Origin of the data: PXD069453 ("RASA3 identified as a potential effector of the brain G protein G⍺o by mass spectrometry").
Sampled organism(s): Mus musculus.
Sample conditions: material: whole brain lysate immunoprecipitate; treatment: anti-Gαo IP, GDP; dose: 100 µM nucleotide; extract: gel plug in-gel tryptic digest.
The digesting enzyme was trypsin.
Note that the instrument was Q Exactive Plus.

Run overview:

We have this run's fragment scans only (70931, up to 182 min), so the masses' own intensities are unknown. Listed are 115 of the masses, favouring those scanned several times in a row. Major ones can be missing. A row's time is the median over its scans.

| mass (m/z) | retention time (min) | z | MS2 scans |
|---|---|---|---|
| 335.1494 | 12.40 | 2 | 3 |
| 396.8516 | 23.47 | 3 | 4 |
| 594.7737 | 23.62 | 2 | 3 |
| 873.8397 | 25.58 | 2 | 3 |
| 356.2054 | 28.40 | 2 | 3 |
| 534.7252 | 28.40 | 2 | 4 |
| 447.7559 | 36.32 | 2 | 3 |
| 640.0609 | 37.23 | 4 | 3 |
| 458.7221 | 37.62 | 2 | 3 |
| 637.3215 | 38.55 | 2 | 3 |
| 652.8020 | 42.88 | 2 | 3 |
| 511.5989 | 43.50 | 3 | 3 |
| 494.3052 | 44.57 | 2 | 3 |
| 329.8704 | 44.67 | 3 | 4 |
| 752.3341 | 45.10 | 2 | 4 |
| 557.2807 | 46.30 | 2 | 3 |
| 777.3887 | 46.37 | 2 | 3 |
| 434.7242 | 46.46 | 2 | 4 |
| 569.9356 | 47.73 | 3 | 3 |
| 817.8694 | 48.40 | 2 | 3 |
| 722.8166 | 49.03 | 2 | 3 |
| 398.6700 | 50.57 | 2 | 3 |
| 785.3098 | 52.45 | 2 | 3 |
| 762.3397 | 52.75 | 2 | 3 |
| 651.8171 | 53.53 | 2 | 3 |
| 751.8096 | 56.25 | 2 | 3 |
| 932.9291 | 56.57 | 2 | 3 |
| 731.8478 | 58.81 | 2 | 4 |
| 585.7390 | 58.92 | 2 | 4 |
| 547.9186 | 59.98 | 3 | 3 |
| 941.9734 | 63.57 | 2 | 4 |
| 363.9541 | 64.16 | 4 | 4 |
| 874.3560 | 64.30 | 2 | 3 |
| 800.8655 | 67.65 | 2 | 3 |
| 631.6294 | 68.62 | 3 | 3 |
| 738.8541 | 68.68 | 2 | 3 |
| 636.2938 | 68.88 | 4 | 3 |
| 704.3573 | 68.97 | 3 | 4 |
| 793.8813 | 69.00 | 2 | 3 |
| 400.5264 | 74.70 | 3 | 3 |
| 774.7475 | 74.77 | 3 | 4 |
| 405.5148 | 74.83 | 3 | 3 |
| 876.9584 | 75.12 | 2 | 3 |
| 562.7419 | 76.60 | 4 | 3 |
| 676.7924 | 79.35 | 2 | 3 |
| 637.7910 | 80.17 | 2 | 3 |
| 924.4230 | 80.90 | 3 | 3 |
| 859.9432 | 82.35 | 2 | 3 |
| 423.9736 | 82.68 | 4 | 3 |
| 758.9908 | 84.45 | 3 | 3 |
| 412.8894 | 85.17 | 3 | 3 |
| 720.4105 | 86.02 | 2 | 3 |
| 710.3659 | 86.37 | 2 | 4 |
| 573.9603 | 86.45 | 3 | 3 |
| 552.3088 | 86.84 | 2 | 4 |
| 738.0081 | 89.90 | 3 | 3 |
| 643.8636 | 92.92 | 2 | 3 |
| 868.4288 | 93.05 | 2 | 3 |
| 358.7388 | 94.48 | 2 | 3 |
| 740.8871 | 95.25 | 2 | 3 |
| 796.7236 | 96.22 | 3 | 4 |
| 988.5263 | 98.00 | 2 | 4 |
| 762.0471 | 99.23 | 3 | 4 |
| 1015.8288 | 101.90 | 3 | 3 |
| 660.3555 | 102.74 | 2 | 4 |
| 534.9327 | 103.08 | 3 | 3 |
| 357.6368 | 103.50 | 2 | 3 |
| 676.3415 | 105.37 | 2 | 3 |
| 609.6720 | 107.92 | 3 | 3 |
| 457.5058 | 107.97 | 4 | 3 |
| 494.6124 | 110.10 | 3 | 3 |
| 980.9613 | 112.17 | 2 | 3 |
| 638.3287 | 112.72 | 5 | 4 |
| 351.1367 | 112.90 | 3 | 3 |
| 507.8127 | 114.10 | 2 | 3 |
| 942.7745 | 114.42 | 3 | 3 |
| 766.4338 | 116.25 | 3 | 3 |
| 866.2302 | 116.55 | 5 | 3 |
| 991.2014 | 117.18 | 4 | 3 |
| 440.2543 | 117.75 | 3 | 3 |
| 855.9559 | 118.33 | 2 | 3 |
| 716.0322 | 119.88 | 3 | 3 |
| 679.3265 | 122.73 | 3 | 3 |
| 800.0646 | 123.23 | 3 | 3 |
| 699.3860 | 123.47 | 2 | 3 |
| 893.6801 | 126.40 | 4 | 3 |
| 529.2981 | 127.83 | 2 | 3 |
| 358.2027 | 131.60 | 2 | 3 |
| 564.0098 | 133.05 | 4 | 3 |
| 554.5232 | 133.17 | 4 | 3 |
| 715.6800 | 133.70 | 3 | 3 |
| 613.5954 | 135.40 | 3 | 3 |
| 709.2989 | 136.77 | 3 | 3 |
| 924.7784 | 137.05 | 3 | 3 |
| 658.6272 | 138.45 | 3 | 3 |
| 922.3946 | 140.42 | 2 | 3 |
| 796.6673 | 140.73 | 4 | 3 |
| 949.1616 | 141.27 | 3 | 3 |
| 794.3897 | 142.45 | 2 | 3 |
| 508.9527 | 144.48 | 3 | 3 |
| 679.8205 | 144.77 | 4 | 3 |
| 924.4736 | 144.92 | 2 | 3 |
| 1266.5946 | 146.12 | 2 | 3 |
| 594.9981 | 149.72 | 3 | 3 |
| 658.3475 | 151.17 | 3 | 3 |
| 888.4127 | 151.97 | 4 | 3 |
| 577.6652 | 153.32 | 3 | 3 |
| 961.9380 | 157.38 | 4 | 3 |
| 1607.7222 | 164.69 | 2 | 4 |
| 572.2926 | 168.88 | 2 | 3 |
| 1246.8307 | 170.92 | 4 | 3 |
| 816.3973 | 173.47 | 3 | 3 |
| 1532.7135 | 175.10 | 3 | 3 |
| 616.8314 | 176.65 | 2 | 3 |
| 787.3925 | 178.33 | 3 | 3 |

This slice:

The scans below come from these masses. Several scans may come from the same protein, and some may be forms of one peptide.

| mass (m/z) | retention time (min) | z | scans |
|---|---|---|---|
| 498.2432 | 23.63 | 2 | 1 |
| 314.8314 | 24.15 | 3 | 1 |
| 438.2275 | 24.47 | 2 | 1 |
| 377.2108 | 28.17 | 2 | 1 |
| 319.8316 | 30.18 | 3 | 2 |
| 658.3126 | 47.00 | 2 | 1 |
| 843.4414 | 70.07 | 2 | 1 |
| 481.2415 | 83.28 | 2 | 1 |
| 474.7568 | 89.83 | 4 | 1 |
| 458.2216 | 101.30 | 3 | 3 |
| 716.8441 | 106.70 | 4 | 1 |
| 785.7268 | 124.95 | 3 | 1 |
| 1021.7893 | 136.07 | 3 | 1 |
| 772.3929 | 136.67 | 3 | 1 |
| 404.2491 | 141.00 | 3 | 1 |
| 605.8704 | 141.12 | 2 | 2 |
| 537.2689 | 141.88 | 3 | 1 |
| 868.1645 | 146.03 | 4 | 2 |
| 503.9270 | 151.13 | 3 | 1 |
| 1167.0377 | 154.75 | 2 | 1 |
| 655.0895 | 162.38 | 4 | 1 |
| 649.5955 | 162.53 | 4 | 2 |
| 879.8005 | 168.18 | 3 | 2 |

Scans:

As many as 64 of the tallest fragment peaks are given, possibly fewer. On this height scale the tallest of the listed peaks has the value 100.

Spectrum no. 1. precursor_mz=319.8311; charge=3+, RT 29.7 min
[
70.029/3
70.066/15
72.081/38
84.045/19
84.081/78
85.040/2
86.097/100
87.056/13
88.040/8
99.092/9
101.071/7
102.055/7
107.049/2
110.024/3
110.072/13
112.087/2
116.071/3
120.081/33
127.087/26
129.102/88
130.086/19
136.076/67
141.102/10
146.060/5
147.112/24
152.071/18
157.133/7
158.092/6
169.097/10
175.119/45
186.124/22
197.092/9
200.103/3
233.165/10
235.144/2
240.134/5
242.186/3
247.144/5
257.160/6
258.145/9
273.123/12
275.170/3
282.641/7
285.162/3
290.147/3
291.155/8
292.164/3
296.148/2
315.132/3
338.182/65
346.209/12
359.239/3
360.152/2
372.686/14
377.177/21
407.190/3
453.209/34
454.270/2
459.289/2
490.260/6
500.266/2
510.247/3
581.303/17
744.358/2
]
Likeliest peptide: NVYKDYR
P(correct): 99%
Close rivals: none close
Assigned peaks:
ion	m/z
y1+	175.119
y2+	338.182
y3+	453.209
y4+	581.303
y4++	291.155
y5+	744.358
y5++	372.686
b3+	377.177
y1-NH3+	158.092
y4-NH3++	282.641
b2-NH3+	197.092
b3-NH3+	360.152
a1+	87.056
a2+	186.124
int(YKD)	407.190
Imm-V	72.081
Imm-K-NH3	84.081
Imm-D	88.040
Imm-R-NH3	112.087
Imm-Y	136.076

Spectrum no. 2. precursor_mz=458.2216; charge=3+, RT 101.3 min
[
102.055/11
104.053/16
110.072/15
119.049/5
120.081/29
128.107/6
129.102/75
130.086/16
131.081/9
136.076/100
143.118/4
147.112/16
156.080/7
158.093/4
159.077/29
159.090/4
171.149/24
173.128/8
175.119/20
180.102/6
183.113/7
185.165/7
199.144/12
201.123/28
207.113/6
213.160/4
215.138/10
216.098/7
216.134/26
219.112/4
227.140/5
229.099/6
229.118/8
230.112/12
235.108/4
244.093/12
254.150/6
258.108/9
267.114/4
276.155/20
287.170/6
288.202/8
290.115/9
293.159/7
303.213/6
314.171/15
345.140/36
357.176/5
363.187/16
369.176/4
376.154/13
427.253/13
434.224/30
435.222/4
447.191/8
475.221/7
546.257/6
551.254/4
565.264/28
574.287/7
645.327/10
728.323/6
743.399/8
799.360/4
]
Likeliest peptide: VVDLM[+15.9949]AYMASKE
P(correct): 99%
Close rivals: none close
Assigned peaks:
ion	m/z
y2+	276.155
y3+	363.187
y4+	434.224
y5+	565.264
y6+	728.323
y7+	799.360
b2+	199.144
b3+	314.171
b4+	427.253
b5+	574.287
b6+	645.327
a2+	171.149
int(ASK)	287.170
int(MAS)	290.115
int(DLM[+15.9949])	376.154
int(DLM[+15.9949]A)	447.191
int(VDLM[+15.9949])	475.221
Imm-E	102.055
Imm-M	104.053
Imm-Y	136.076

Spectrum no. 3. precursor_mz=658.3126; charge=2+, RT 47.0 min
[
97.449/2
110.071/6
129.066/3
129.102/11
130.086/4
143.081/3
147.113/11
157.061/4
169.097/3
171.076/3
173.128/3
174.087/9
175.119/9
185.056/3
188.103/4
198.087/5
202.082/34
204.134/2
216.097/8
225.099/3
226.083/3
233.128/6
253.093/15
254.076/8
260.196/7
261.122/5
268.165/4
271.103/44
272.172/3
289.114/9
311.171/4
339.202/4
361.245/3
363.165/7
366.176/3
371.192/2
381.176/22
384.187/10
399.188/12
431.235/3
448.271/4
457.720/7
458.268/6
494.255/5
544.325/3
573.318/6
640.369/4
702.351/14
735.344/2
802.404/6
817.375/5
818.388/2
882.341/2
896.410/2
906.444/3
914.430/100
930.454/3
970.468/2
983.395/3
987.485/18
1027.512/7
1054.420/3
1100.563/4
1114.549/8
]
Likeliest peptide: NSSLPDENNVAR
P(correct): 99%
Close rivals: none close
Assigned peaks:
ion	m/z
y1+	175.119
y6+	702.351
y7+	817.375
y8+	914.430
y8++	457.720
y9+	1027.512
y10+	1114.549
b2+	202.082
b3+	289.114
b2-NH3+	185.056
b3-H2O+	271.103
b4-H2O+	384.187
a2+	174.087
a3+	261.122

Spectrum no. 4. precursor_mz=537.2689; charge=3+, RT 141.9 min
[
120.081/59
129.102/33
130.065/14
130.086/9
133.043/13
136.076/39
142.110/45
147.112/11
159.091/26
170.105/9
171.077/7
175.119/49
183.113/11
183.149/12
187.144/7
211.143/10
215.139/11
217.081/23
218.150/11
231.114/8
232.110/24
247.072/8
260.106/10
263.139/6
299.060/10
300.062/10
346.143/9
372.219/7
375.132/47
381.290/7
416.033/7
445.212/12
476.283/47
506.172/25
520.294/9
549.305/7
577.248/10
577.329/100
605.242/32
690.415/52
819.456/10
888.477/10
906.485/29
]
Likeliest peptide: C[+57.0215]VDMVVSELTSTIR
P(correct): 99%
Close rivals: none close
Assigned peaks:
ion	m/z
y1+	175.119
y4+	476.283
y5+	577.329
y6+	690.415
y7+	819.456
y8+	906.485
b2+	260.106
b3+	375.132
b4+	506.172
b5+	605.242
y3-NH3+	372.219
y8-H2O+	888.477
a1+	133.043
a2+	232.110
a5+	577.248
int(LT-CO)	187.144
int(LT)	215.139
int(SE)	217.081
int(MV)	231.114
int(DM)	247.072
int(VDM)	346.143
int(VDMV)	445.212

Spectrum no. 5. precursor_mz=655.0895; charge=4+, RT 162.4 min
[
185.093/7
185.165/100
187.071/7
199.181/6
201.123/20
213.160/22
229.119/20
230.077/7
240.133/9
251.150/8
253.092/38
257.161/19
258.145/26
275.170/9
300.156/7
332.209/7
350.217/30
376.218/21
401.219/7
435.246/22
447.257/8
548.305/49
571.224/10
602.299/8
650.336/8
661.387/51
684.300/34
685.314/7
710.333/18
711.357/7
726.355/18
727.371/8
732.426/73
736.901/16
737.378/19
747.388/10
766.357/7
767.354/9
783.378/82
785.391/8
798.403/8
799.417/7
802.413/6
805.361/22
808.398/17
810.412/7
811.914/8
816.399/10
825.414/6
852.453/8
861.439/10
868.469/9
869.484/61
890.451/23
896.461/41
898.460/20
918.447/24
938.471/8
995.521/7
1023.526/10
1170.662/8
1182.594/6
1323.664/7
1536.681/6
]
Likeliest peptide: VIHDNFGIVEGLMTTVHAITATQK with a sodium ion in place of a proton (+21.982 Da) (unlocalised)
P(correct): 90%
Close rivals: none close
Assigned peaks:
ion	m/z
y2+	275.170
y3+	376.218
y4+	447.257
y5+	548.305
y6+	661.387
y7+	732.426
y8+	869.484
y8++	435.246
y11+	1170.662
y15++	811.914
y16++	861.439
y22+++	802.413
b2+	213.160
b3+	350.217
b6+	726.355
b7+	783.378
b8+	896.461
b9+	995.521
b11++	602.299
b15++	825.414
y2-H2O+	257.161
y2-NH3+	258.145
y8-NH3+	852.453
b3-H2O+	332.209
b7-NH3+	766.357
b15-H2O++	816.399
a2+	185.165
a8+	868.469
int(TV)	201.123
int(DN)	230.077
int(IH)	251.150
int(HD)	253.092

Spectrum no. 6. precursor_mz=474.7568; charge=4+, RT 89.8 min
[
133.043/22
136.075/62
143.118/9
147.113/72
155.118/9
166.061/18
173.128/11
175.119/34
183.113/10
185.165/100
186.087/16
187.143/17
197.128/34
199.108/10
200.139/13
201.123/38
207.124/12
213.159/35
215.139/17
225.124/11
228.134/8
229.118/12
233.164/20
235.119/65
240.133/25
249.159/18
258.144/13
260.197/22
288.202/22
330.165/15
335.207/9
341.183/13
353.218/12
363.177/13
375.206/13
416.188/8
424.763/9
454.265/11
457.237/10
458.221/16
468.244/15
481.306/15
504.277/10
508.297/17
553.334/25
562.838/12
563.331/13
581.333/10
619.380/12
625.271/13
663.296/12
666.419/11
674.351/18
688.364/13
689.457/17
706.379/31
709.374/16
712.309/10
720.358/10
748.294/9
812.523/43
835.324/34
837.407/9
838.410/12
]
Likeliest peptide: VIPHQFDSC[+57.0215]PDKLVLK
P(correct): 90%
Close rivals: none close
Assigned peaks:
ion	m/z
y1+	147.113
y2+	260.197
y7+	812.523
b2+	213.159
a2+	185.165
int(PDK)	341.183
int(PHQ)	363.177
int(PDKL)	454.265
int(PDKLV)	553.334
int(PHQFD)	625.271
int(PDKLVL)	666.419
int(PHQFDS)	712.309
Imm-C(cam)	133.043

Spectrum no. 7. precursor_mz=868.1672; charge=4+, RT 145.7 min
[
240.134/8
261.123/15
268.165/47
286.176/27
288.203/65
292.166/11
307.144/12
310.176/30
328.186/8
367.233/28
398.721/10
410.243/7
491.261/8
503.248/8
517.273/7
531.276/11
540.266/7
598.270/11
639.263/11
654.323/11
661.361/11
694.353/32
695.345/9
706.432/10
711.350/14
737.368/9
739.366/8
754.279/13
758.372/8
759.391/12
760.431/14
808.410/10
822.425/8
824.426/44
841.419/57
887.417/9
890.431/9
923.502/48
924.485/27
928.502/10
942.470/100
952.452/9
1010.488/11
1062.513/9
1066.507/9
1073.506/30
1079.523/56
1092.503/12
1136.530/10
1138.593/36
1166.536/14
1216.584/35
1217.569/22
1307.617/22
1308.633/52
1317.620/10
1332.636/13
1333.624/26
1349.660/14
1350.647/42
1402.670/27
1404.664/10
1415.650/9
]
Likeliest peptide: YPIE[+14.0157]HGVVTNWDDMEKIWYHTFYNELR
P(correct): 30%
Close rivals: none close
Assigned peaks:
ion	m/z
y2+	288.203
y5+	694.353
y6+	841.419
y7+	942.470
y8+	1079.523
y8++	540.266
y20+++	887.417
b2+	261.123
b4+	517.273
b5+	654.323
b6+	711.350
y8-NH3+	1062.513
int(PIE[+14.0157]H)	491.261

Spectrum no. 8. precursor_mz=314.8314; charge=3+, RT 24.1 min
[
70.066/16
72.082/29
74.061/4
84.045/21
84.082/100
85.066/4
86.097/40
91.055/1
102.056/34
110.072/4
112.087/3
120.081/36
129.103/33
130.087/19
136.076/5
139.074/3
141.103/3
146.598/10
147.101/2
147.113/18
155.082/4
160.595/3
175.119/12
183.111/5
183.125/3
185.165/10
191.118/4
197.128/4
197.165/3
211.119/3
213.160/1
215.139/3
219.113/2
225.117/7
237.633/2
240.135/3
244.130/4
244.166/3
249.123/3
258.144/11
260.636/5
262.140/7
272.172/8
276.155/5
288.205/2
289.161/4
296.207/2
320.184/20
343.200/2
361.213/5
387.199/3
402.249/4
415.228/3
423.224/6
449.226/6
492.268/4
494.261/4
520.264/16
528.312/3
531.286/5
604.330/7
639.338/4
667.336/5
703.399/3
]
Likeliest peptide: LKMM[+15.9949]FEK
P(correct): 55%
Close rivals: LKM[+15.9949]MFEK 35%
Assigned peaks for the leading candidate:
ion	m/z
y1+	147.113
y1++	74.061
y2+	276.155
y3+	423.224
b4+	520.264
b4++	260.636
b5+	667.336
y1-H2O+	129.103
y1-NH3+	130.087
y2-H2O+	258.144
a4+	492.268
a5+	639.338
Imm-E-H2O	84.045
Imm-K-NH3	84.082
Imm-L/I	86.097
Imm-E	102.056
Imm-F	120.081

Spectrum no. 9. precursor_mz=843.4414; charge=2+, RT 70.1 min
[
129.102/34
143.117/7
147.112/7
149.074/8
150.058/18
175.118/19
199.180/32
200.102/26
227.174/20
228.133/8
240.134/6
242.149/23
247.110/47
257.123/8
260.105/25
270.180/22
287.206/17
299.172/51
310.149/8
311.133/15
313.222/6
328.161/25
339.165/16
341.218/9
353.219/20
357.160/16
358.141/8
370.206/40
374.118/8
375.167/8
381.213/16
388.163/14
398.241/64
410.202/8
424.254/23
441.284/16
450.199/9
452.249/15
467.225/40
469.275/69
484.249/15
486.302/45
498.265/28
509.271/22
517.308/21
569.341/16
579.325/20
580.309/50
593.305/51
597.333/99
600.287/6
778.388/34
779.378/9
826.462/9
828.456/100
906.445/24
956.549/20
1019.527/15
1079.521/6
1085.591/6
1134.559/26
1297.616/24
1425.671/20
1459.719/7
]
Likeliest peptide: none found

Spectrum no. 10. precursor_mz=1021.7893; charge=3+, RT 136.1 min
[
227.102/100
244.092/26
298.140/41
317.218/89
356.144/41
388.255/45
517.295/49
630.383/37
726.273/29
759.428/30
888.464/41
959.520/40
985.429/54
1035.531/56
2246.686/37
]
Likeliest peptide: ILQDC[+57.0215]PEEPEAMNDEEQFEEIEAIGK
P(correct): 90%
Close rivals: none close
Assigned peaks:
ion	m/z
y3+	317.218
y4+	388.255
y5+	517.295
y6+	630.383
y7+	759.428
y8+	888.464
y9+	1035.531
b8+	985.429
int(PE)	227.102
int(QD)	244.092
int(PEA)	298.140
int(PEE)	356.144

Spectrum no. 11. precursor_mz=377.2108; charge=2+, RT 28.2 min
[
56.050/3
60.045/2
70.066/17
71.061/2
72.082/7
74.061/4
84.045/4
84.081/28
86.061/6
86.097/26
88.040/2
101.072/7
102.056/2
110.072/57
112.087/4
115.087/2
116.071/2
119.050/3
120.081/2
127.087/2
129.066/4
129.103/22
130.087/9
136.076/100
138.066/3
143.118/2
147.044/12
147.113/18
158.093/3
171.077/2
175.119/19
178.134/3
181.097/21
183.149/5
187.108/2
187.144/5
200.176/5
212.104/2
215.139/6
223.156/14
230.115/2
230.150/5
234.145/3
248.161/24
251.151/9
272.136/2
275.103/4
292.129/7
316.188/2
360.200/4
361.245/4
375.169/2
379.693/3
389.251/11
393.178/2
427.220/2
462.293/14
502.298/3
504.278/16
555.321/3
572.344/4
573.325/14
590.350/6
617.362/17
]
Likeliest peptide: SGFTITK
P(correct): 90%
Close rivals: none close
Assigned peaks:
ion	m/z
y1+	147.113
y2+	248.161
y3+	361.245
y4+	462.293
b3+	292.129
b4+	393.178
y1-H2O+	129.103
y1-NH3+	130.087
y2-H2O+	230.150
b4-H2O+	375.169
a1+	60.045
Imm-T	74.061
Imm-K-NH3	84.081
Imm-L/I	86.097
Imm-F	120.081

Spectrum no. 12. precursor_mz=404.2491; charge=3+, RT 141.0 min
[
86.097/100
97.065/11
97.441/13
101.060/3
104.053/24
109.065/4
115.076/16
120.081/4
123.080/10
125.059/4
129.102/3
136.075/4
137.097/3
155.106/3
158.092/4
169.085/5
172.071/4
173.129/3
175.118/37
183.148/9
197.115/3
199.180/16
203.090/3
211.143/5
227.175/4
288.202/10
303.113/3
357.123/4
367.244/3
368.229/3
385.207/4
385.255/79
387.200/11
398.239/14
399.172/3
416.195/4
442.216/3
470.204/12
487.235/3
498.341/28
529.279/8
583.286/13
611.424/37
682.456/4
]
Likeliest peptide: LIGNMALLPLR
P(correct): 99%
Close rivals: none close
Assigned peaks:
ion	m/z
y1+	175.118
y2+	288.202
y3+	385.255
y4+	498.341
y5+	611.424
y6+	682.456
b2+	227.175
b4+	398.239
b5+	529.279
y1-NH3+	158.092
y3-H2O+	367.244
y3-NH3+	368.229
b6-NH3+	583.286
a2+	199.180
int(GN)	172.071
int(LP-CO)	183.148
int(LP)	211.143
int(GNM)	303.113
int(IGNM)	416.195
Imm-L/I	86.097
Imm-M	104.053

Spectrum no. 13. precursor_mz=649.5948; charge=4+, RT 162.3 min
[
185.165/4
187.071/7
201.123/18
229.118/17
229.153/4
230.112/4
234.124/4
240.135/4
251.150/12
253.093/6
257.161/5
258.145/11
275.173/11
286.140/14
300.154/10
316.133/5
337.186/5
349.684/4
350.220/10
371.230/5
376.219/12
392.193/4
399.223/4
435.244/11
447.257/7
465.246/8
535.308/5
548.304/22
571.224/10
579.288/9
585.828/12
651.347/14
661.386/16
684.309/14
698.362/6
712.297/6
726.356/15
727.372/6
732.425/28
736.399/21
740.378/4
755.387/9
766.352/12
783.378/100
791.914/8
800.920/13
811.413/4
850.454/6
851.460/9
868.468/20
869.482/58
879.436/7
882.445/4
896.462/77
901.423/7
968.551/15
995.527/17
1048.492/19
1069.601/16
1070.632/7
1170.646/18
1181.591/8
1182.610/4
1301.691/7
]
Compared with scan 5, this peptide measures about 21.98 Da lighter. The peaks in common include that scan's y3+, y4+, y5+, y6+, y7+, y8+, y8++ and y11+. Shifted by that mass, divided by the ion's charge: that scan's y15++ to 800.920, y16++ to 850.454.
Likeliest peptide: VIHDNFGIVEGLMTTVHAITATQK
P(correct): 99%
Close rivals: none close
Assigned peaks:
ion	m/z
y2+	275.173
y3+	376.219
y4+	447.257
y5+	548.304
y6+	661.386
y7+	732.425
y8+	869.482
y8++	435.244
y9+	968.551
y10+	1069.601
y10++	535.308
y11+	1170.646
y11++	585.828
y12+	1301.691
y12++	651.347
y14++	736.399
y15++	800.920
y16++	850.454
b3+	350.220
b4+	465.246
b5+	579.288
b6+	726.356
b7+	783.378
b7++	392.193
b8+	896.462
b9+	995.527
b11+	1181.591
y2-H2O+	257.161
y2-NH3+	258.145
y15-H2O++	791.914
b7-NH3+	766.352
b8-NH3+	879.436
a2+	185.165
a6+	698.362
a7+	755.387
a8+	868.468
int(EG)	187.071
int(TV)	201.123
int(VE)	229.118
int(TQ)	230.112
int(IH)	251.150
int(HD)	253.093
int(VEG)	286.140
int(EGL)	300.154
int(GIVE)	399.223

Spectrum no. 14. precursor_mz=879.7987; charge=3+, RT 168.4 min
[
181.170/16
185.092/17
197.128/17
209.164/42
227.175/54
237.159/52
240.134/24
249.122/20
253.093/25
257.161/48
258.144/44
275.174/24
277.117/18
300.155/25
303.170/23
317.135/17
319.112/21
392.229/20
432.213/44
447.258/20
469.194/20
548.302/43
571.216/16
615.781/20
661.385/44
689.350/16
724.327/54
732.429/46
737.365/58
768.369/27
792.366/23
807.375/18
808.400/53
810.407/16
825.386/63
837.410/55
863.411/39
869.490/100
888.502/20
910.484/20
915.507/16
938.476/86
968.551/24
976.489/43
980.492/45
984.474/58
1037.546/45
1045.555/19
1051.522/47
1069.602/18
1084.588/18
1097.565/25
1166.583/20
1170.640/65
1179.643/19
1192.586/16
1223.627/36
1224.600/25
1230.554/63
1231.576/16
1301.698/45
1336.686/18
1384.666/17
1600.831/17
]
Compared with scan 13, the neutral mass is about 42.02 Da heavier. The peaks in common include that scan's y5+, y6+, y7+, y8+, y9+, y10+, y11+ and y12+. Shifted by that mass: that scan's b6+ to 768.369, b7+ to 825.386, b8+ to 938.476, b9+ to 1037.546, b11+ to 1223.627.
Likeliest peptide: [+42.0106]-VIHDNFGIVEGLMTTVHAITATQK
P(correct): 65%
Close rivals: none close
Assigned peaks:
ion	m/z
y2+	275.174
y4+	447.258
y5+	548.302
y6+	661.385
y7+	732.429
y8+	869.490
y9+	968.551
y10+	1069.602
y11+	1170.640
y12+	1301.698
y15+	1600.831
b3+	392.229
b6+	768.369
b7+	825.386
b8+	938.476
b9+	1037.546
b10+	1166.583
b11+	1223.627
b12+	1336.686
b19++	1045.555
y2-H2O+	257.161
y2-NH3+	258.144
b2-H2O+	237.159
b7-H2O+	807.375
b18-NH3++	980.492
a2+	227.175
a8+	910.484
int(HD)	253.093
int(EGL)	300.155

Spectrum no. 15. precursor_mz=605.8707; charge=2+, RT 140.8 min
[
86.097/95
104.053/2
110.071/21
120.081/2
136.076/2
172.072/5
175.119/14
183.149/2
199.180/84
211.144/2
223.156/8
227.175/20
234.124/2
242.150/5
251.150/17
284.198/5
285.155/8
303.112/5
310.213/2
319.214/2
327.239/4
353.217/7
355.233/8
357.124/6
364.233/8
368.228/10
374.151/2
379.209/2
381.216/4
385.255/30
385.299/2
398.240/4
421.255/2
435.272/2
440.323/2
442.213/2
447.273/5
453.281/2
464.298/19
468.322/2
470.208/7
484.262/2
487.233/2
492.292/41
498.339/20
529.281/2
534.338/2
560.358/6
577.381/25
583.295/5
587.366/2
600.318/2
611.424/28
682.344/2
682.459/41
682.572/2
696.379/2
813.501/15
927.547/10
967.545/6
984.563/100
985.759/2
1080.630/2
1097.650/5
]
The same neutral mass as scan 12, in a different charge state and at about the same time. Recurring here: scan 12's b2+, b4+, b5+, y1+, y3+, y4+, y5+ and y6+.
Likeliest peptide: LIGNMALLPLR
P(correct): 99%
Close rivals: none close
Assigned peaks:
ion	m/z
y1+	175.119
y3+	385.255
y4+	498.339
y5+	611.424
y6+	682.459
y7+	813.501
y8+	927.547
y9+	984.563
y10+	1097.650
b2+	227.175
b3+	284.198
b4+	398.240
b5+	529.281
b6+	600.318
y3-NH3+	368.228
y9-NH3+	967.545
y10-NH3+	1080.630
b4-NH3+	381.216
b6-NH3+	583.295
b7-NH3+	696.379
a2+	199.180
int(GN)	172.072
int(LP-CO)	183.149
int(LP)	211.144
int(IGN)	285.155
int(GNM)	303.112
int(GNMA)	374.151
Imm-L/I	86.097
Imm-M	104.053

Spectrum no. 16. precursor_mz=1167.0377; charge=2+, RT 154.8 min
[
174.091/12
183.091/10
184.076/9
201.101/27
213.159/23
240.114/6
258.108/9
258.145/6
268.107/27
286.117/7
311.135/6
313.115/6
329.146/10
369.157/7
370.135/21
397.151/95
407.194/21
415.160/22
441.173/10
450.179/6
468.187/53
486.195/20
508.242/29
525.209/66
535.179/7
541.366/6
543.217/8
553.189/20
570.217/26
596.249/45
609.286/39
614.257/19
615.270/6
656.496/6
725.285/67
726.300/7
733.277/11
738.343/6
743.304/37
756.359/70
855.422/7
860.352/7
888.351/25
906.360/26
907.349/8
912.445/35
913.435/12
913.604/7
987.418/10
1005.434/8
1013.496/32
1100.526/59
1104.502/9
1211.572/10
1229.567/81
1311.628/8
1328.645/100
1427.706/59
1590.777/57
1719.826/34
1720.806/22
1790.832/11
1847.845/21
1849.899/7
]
Likeliest peptide: [+42.0106]-WGEAGAEYVVESTGVFTTMEK
P(correct): 75%
Close rivals: none close
Assigned peaks:
ion	m/z
y3+	407.194
y4+	508.242
y5+	609.286
y6+	756.359
y7+	855.422
y8+	912.445
y9+	1013.496
y10+	1100.526
y11+	1229.567
y12+	1328.645
y13+	1427.706
y14+	1590.777
y15+	1719.826
y16+	1790.832
y17+	1847.845
b2+	286.117
b3+	415.160
b4+	486.195
b5+	543.217
b6+	614.257
b7+	743.304
b8+	906.360
b9+	1005.434
b10+	1104.502
y2-H2O+	258.145
y6-H2O+	738.343
y11-H2O+	1211.572
y12-NH3+	1311.628
b2-H2O+	268.107
b3-H2O+	397.151
b4-H2O+	468.187
b5-H2O+	525.209
b6-H2O+	596.249
b7-H2O+	725.285
b8-H2O+	888.351
b9-H2O+	987.418
a1+	201.101
int(GEA)	258.108
int(EAGA)	329.146

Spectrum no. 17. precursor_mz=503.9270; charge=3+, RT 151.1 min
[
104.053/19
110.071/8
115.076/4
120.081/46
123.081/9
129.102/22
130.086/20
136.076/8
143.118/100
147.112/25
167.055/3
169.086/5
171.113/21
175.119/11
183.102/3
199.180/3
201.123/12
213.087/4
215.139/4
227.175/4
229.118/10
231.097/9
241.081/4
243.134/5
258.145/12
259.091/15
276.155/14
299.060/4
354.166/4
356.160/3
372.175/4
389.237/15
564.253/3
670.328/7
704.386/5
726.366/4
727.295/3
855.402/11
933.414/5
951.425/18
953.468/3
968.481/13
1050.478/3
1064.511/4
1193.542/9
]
Likeliest peptide: none found

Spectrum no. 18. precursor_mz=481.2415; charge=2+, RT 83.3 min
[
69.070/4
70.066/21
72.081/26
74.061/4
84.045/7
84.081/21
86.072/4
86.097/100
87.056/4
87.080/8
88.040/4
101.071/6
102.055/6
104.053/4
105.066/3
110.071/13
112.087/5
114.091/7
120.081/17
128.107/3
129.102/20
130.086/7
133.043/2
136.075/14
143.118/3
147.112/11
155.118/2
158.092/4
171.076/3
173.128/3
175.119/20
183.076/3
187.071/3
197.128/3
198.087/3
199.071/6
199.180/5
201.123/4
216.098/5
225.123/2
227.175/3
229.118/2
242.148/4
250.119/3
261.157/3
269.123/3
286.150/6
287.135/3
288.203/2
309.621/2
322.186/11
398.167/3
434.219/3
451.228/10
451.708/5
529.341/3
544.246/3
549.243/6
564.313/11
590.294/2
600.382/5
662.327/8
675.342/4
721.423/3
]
Likeliest peptide: [-17.0265]-QASQLEFR
P(correct): 98%
Close rivals: none close
Assigned peaks:
ion	m/z
y1+	175.119
y2+	322.186
y3+	451.228
y4+	564.313
b2+	183.076
b4+	398.167
y1-NH3+	158.092
y5-NH3+	675.342
a1+	84.045
int(ASQ-H2O)	269.123
int(ASQ)	287.135
Imm-L/I	86.097
Imm-Q	101.071
Imm-E	102.055
Imm-R-NH3	112.087
Imm-F	120.081

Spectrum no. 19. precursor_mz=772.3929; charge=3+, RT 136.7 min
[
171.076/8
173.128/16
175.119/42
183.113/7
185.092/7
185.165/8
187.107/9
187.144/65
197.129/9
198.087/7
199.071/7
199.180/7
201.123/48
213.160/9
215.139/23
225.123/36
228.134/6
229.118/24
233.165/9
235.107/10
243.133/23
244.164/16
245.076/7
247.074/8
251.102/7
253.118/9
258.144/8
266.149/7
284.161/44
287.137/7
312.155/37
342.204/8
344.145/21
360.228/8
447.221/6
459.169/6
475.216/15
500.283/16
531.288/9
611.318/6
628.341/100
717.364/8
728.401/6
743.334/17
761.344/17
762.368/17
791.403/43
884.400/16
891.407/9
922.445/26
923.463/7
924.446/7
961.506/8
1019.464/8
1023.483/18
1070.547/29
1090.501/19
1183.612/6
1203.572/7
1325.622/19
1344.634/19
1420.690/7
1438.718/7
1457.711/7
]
Likeliest peptide: KDLFANTVLSGGSTMYPGIADR as its M+2 isotope
P(correct): 90%
Close rivals: none close
Assigned peaks:
ion	m/z
y1+	175.119
y5+	531.288
y5++	266.149
y6+	628.341
y7+	791.403
y8+	922.445
y9+	1023.483
y6-NH3+	611.318
int(LSG)	258.144
int(ANT)	287.137
int(DLFA)	447.221

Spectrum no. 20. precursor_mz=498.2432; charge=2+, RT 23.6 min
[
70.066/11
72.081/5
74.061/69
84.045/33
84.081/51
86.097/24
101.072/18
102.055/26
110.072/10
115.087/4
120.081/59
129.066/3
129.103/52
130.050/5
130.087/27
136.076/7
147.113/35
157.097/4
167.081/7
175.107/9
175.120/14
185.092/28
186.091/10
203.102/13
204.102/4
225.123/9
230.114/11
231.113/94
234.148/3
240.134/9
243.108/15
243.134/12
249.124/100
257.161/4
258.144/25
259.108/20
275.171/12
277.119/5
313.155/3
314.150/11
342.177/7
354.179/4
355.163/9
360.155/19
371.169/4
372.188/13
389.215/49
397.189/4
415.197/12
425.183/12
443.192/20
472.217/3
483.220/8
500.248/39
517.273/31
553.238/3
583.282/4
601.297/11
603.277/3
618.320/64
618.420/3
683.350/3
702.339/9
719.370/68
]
Likeliest peptide: EFTTQNQK
P(correct): 99%
Close rivals: none close
Assigned peaks:
ion	m/z
y1+	147.113
y2+	275.171
y3+	389.215
y4+	517.273
y5+	618.320
y6+	719.370
b2+	277.119
y1-H2O+	129.103
y1-NH3+	130.087
y2-H2O+	257.161
y2-NH3+	258.144
y3-NH3+	372.188
y4-NH3+	500.248
y5-NH3+	601.297
y6-NH3+	702.339
b2-H2O+	259.108
b3-H2O+	360.155
a1+	102.055
a2+	249.124
int(TT-CO)	175.107
int(TT-H2O)	185.092
int(TT)	203.102
int(TQ)	230.114
int(QN)	243.108
int(QNQ)	371.169
int(TQNQ)	472.217
Imm-T	74.061
Imm-E-H2O	84.045
Imm-K-NH3	84.081
Imm-Q	101.072
Imm-F	120.081

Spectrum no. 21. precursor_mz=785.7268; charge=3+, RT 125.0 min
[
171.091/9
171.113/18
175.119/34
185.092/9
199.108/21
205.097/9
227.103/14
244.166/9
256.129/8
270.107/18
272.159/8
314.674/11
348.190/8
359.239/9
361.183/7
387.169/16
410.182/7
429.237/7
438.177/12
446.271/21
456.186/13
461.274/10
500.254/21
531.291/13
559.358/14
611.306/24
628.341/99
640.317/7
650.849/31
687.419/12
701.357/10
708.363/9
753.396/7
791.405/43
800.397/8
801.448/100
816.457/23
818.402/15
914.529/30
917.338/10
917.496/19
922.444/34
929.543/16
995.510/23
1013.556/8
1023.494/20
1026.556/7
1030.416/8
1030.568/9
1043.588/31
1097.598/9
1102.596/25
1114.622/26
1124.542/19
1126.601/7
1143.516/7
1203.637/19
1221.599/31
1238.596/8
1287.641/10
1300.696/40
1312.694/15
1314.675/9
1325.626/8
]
Likeliest peptide: [+42.0106]-KDLFANTVLSGGSTMYPGIADR
P(correct): 30%
Close rivals: none close
Assigned peaks:
ion	m/z
y1+	175.119
y3+	361.183
y5+	531.291
y6+	628.341
y6++	314.674
y7+	791.405
y8+	922.444
y9+	1023.494
b1+	171.113
b9-H2O+	1026.556
b13-H2O+	1314.675
b14-H2O++	708.363

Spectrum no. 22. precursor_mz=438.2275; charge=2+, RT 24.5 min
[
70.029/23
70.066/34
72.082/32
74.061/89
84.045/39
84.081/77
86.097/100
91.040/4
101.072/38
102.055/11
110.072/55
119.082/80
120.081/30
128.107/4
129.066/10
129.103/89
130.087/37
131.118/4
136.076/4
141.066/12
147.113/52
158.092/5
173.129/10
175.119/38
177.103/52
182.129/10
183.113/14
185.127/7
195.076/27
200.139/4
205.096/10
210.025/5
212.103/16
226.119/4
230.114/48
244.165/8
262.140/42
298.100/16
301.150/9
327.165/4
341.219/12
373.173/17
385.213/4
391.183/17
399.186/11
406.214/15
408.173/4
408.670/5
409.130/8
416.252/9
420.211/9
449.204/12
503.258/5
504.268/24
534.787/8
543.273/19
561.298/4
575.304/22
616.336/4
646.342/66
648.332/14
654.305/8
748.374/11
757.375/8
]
Likeliest peptide: TQAALEDK
P(correct): 99%
Close rivals: none close
Assigned peaks:
ion	m/z
y1+	147.113
y2+	262.140
y3+	391.183
y4+	504.268
y5+	575.304
y6+	646.342
b2+	230.114
b3+	301.150
y1-H2O+	129.103
y1-NH3+	130.087
y3-H2O+	373.173
y7-NH3+	757.375
b2-H2O+	212.103
a1+	74.061
Imm-E-H2O	84.045
Imm-K-NH3	84.081
Imm-L/I	86.097
Imm-Q	101.072
Imm-E	102.055

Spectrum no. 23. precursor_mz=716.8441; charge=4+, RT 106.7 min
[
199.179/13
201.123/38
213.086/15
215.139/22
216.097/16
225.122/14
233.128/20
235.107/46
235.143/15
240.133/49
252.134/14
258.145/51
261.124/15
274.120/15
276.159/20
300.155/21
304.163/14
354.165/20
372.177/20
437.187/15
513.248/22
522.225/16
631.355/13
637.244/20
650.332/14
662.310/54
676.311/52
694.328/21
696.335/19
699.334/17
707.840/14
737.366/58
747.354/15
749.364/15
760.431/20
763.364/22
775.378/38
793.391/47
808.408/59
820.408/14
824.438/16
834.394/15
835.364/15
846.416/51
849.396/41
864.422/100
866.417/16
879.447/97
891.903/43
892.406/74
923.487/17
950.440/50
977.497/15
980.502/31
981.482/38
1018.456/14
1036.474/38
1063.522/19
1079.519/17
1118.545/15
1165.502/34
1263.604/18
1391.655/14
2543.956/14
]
Likeliest peptide: EKLC[+57.0215]YVALDFEQEM[+15.9949]VTAAASSSLER as its M+1 isotope
P(correct): 90%
Close rivals: none close
Assigned peaks:
ion	m/z
y2+	304.163
y7+	749.364
y8+	820.408
b2+	258.145
b5+	694.328
b6+	793.391
b7+	864.422
b8+	977.497
b2-H2O+	240.133
b4-H2O+	513.248
b5-H2O+	676.311
b6-H2O+	775.378
b7-H2O+	846.416
int(ALD)	300.155
int(LC[+57.0215]Y)	437.187

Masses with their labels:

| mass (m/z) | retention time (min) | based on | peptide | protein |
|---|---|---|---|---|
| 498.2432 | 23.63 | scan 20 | EFTTQNQK | Lima1 |
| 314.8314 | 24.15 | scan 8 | LKMM[+15.9949]FEK (site uncertain) | Lima1 |
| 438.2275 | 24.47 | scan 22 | TQAALEDK | Afap1 |
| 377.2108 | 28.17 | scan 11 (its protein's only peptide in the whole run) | SGFTITK | Nme7 (rests on one peptide) |
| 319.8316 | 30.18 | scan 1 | NVYKDYR | Dnm1 (or a close relative) |
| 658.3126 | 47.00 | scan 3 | NSSLPDENNVAR | Evi5l |
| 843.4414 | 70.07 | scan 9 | unassigned | - |
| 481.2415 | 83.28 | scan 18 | [-17.0265]-QASQLEFR | Sestd1 |
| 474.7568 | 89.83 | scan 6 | VIPHQFDSC[+57.0215]PDKLVLK | Evi5l |
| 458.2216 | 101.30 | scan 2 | VVDLM[+15.9949]AYMASKE | Gapdh |
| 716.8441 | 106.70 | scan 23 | EKLC[+57.0215]YVALDFEQEM[+15.9949]VTAAASSSLER as its M+1 isotope | Actbl2 |
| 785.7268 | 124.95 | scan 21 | [+42.0106]-KDLFANTVLSGGSTMYPGIADR (only a guess) | Actbl2, if the peptide is right |
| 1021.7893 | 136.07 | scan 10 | ILQDC[+57.0215]PEEPEAMNDEEQFEEIEAIGK | Sestd1 |
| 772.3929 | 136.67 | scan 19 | KDLFANTVLSGGSTMYPGIADR as its M+2 isotope | Actbl2 |
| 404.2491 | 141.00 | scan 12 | LIGNMALLPLR | Arpc3 |
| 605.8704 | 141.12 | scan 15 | LIGNMALLPLR | Arpc3 |
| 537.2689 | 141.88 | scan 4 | C[+57.0215]VDMVVSELTSTIR | a variant or close relative of Dnm1 |
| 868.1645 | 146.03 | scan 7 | YPIE[+14.0157]HGVVTNWDDMEKIWYHTFYNELR (only a guess) | Actbl2, if the peptide is right |
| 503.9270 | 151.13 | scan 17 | unassigned | - |
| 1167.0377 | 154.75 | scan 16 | [+42.0106]-WGEAGAEYVVESTGVFTTMEK (uncertain) | Gapdh, if the peptide is right |
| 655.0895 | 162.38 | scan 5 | VIHDNFGIVEGLMTTVHAITATQK plus a sodium ion in place of a proton (+21.982 Da), site not determined | Gapdh |
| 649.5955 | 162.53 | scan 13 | VIHDNFGIVEGLMTTVHAITATQK | Gapdh |
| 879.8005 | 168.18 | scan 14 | [+42.0106]-VIHDNFGIVEGLMTTVHAITATQK (uncertain) | Gapdh, if the peptide is right |

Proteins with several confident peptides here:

- Scans 1 and 4: 2 peptides of Dynamin-1 (Dnm1, P39053) or of its close relatives.
- Scans 2, 5 and 13: 2 peptides of Glyceraldehyde-3-phosphate dehydrogenase (Gapdh, P16858). These scans cover residues 161-184 and 322-333 of its 333 residues. Scans 14 and 16 may belong here too.
- Scans 3 and 6: 2 peptides of Ecotropic viral integration site 5 like (Evi5l, H3BKQ3). These scans cover residues 334-349 and 503-514 of its 808 residues.
- Scans 8 and 20: 2 peptides of LIM domain and actin-binding protein 1 (Lima1, Q9ERG0). These scans cover residues 197-203 and 712-719 of its 753 residues.
- Scans 10 and 18: 2 peptides of SEC14 domain and spectrin repeat-containing protein 1 (Sestd1, Q80UK0). These scans cover residues 366-373 and 614-639 of its 696 residues.
- Scans 19 and 23: 2 peptides of Beta-actin-like protein 2 (Actbl2, Q8BFZ3). These scans cover residues 215-239 and 292-313 of its 376 residues. Scans 7 and 21 may belong here too.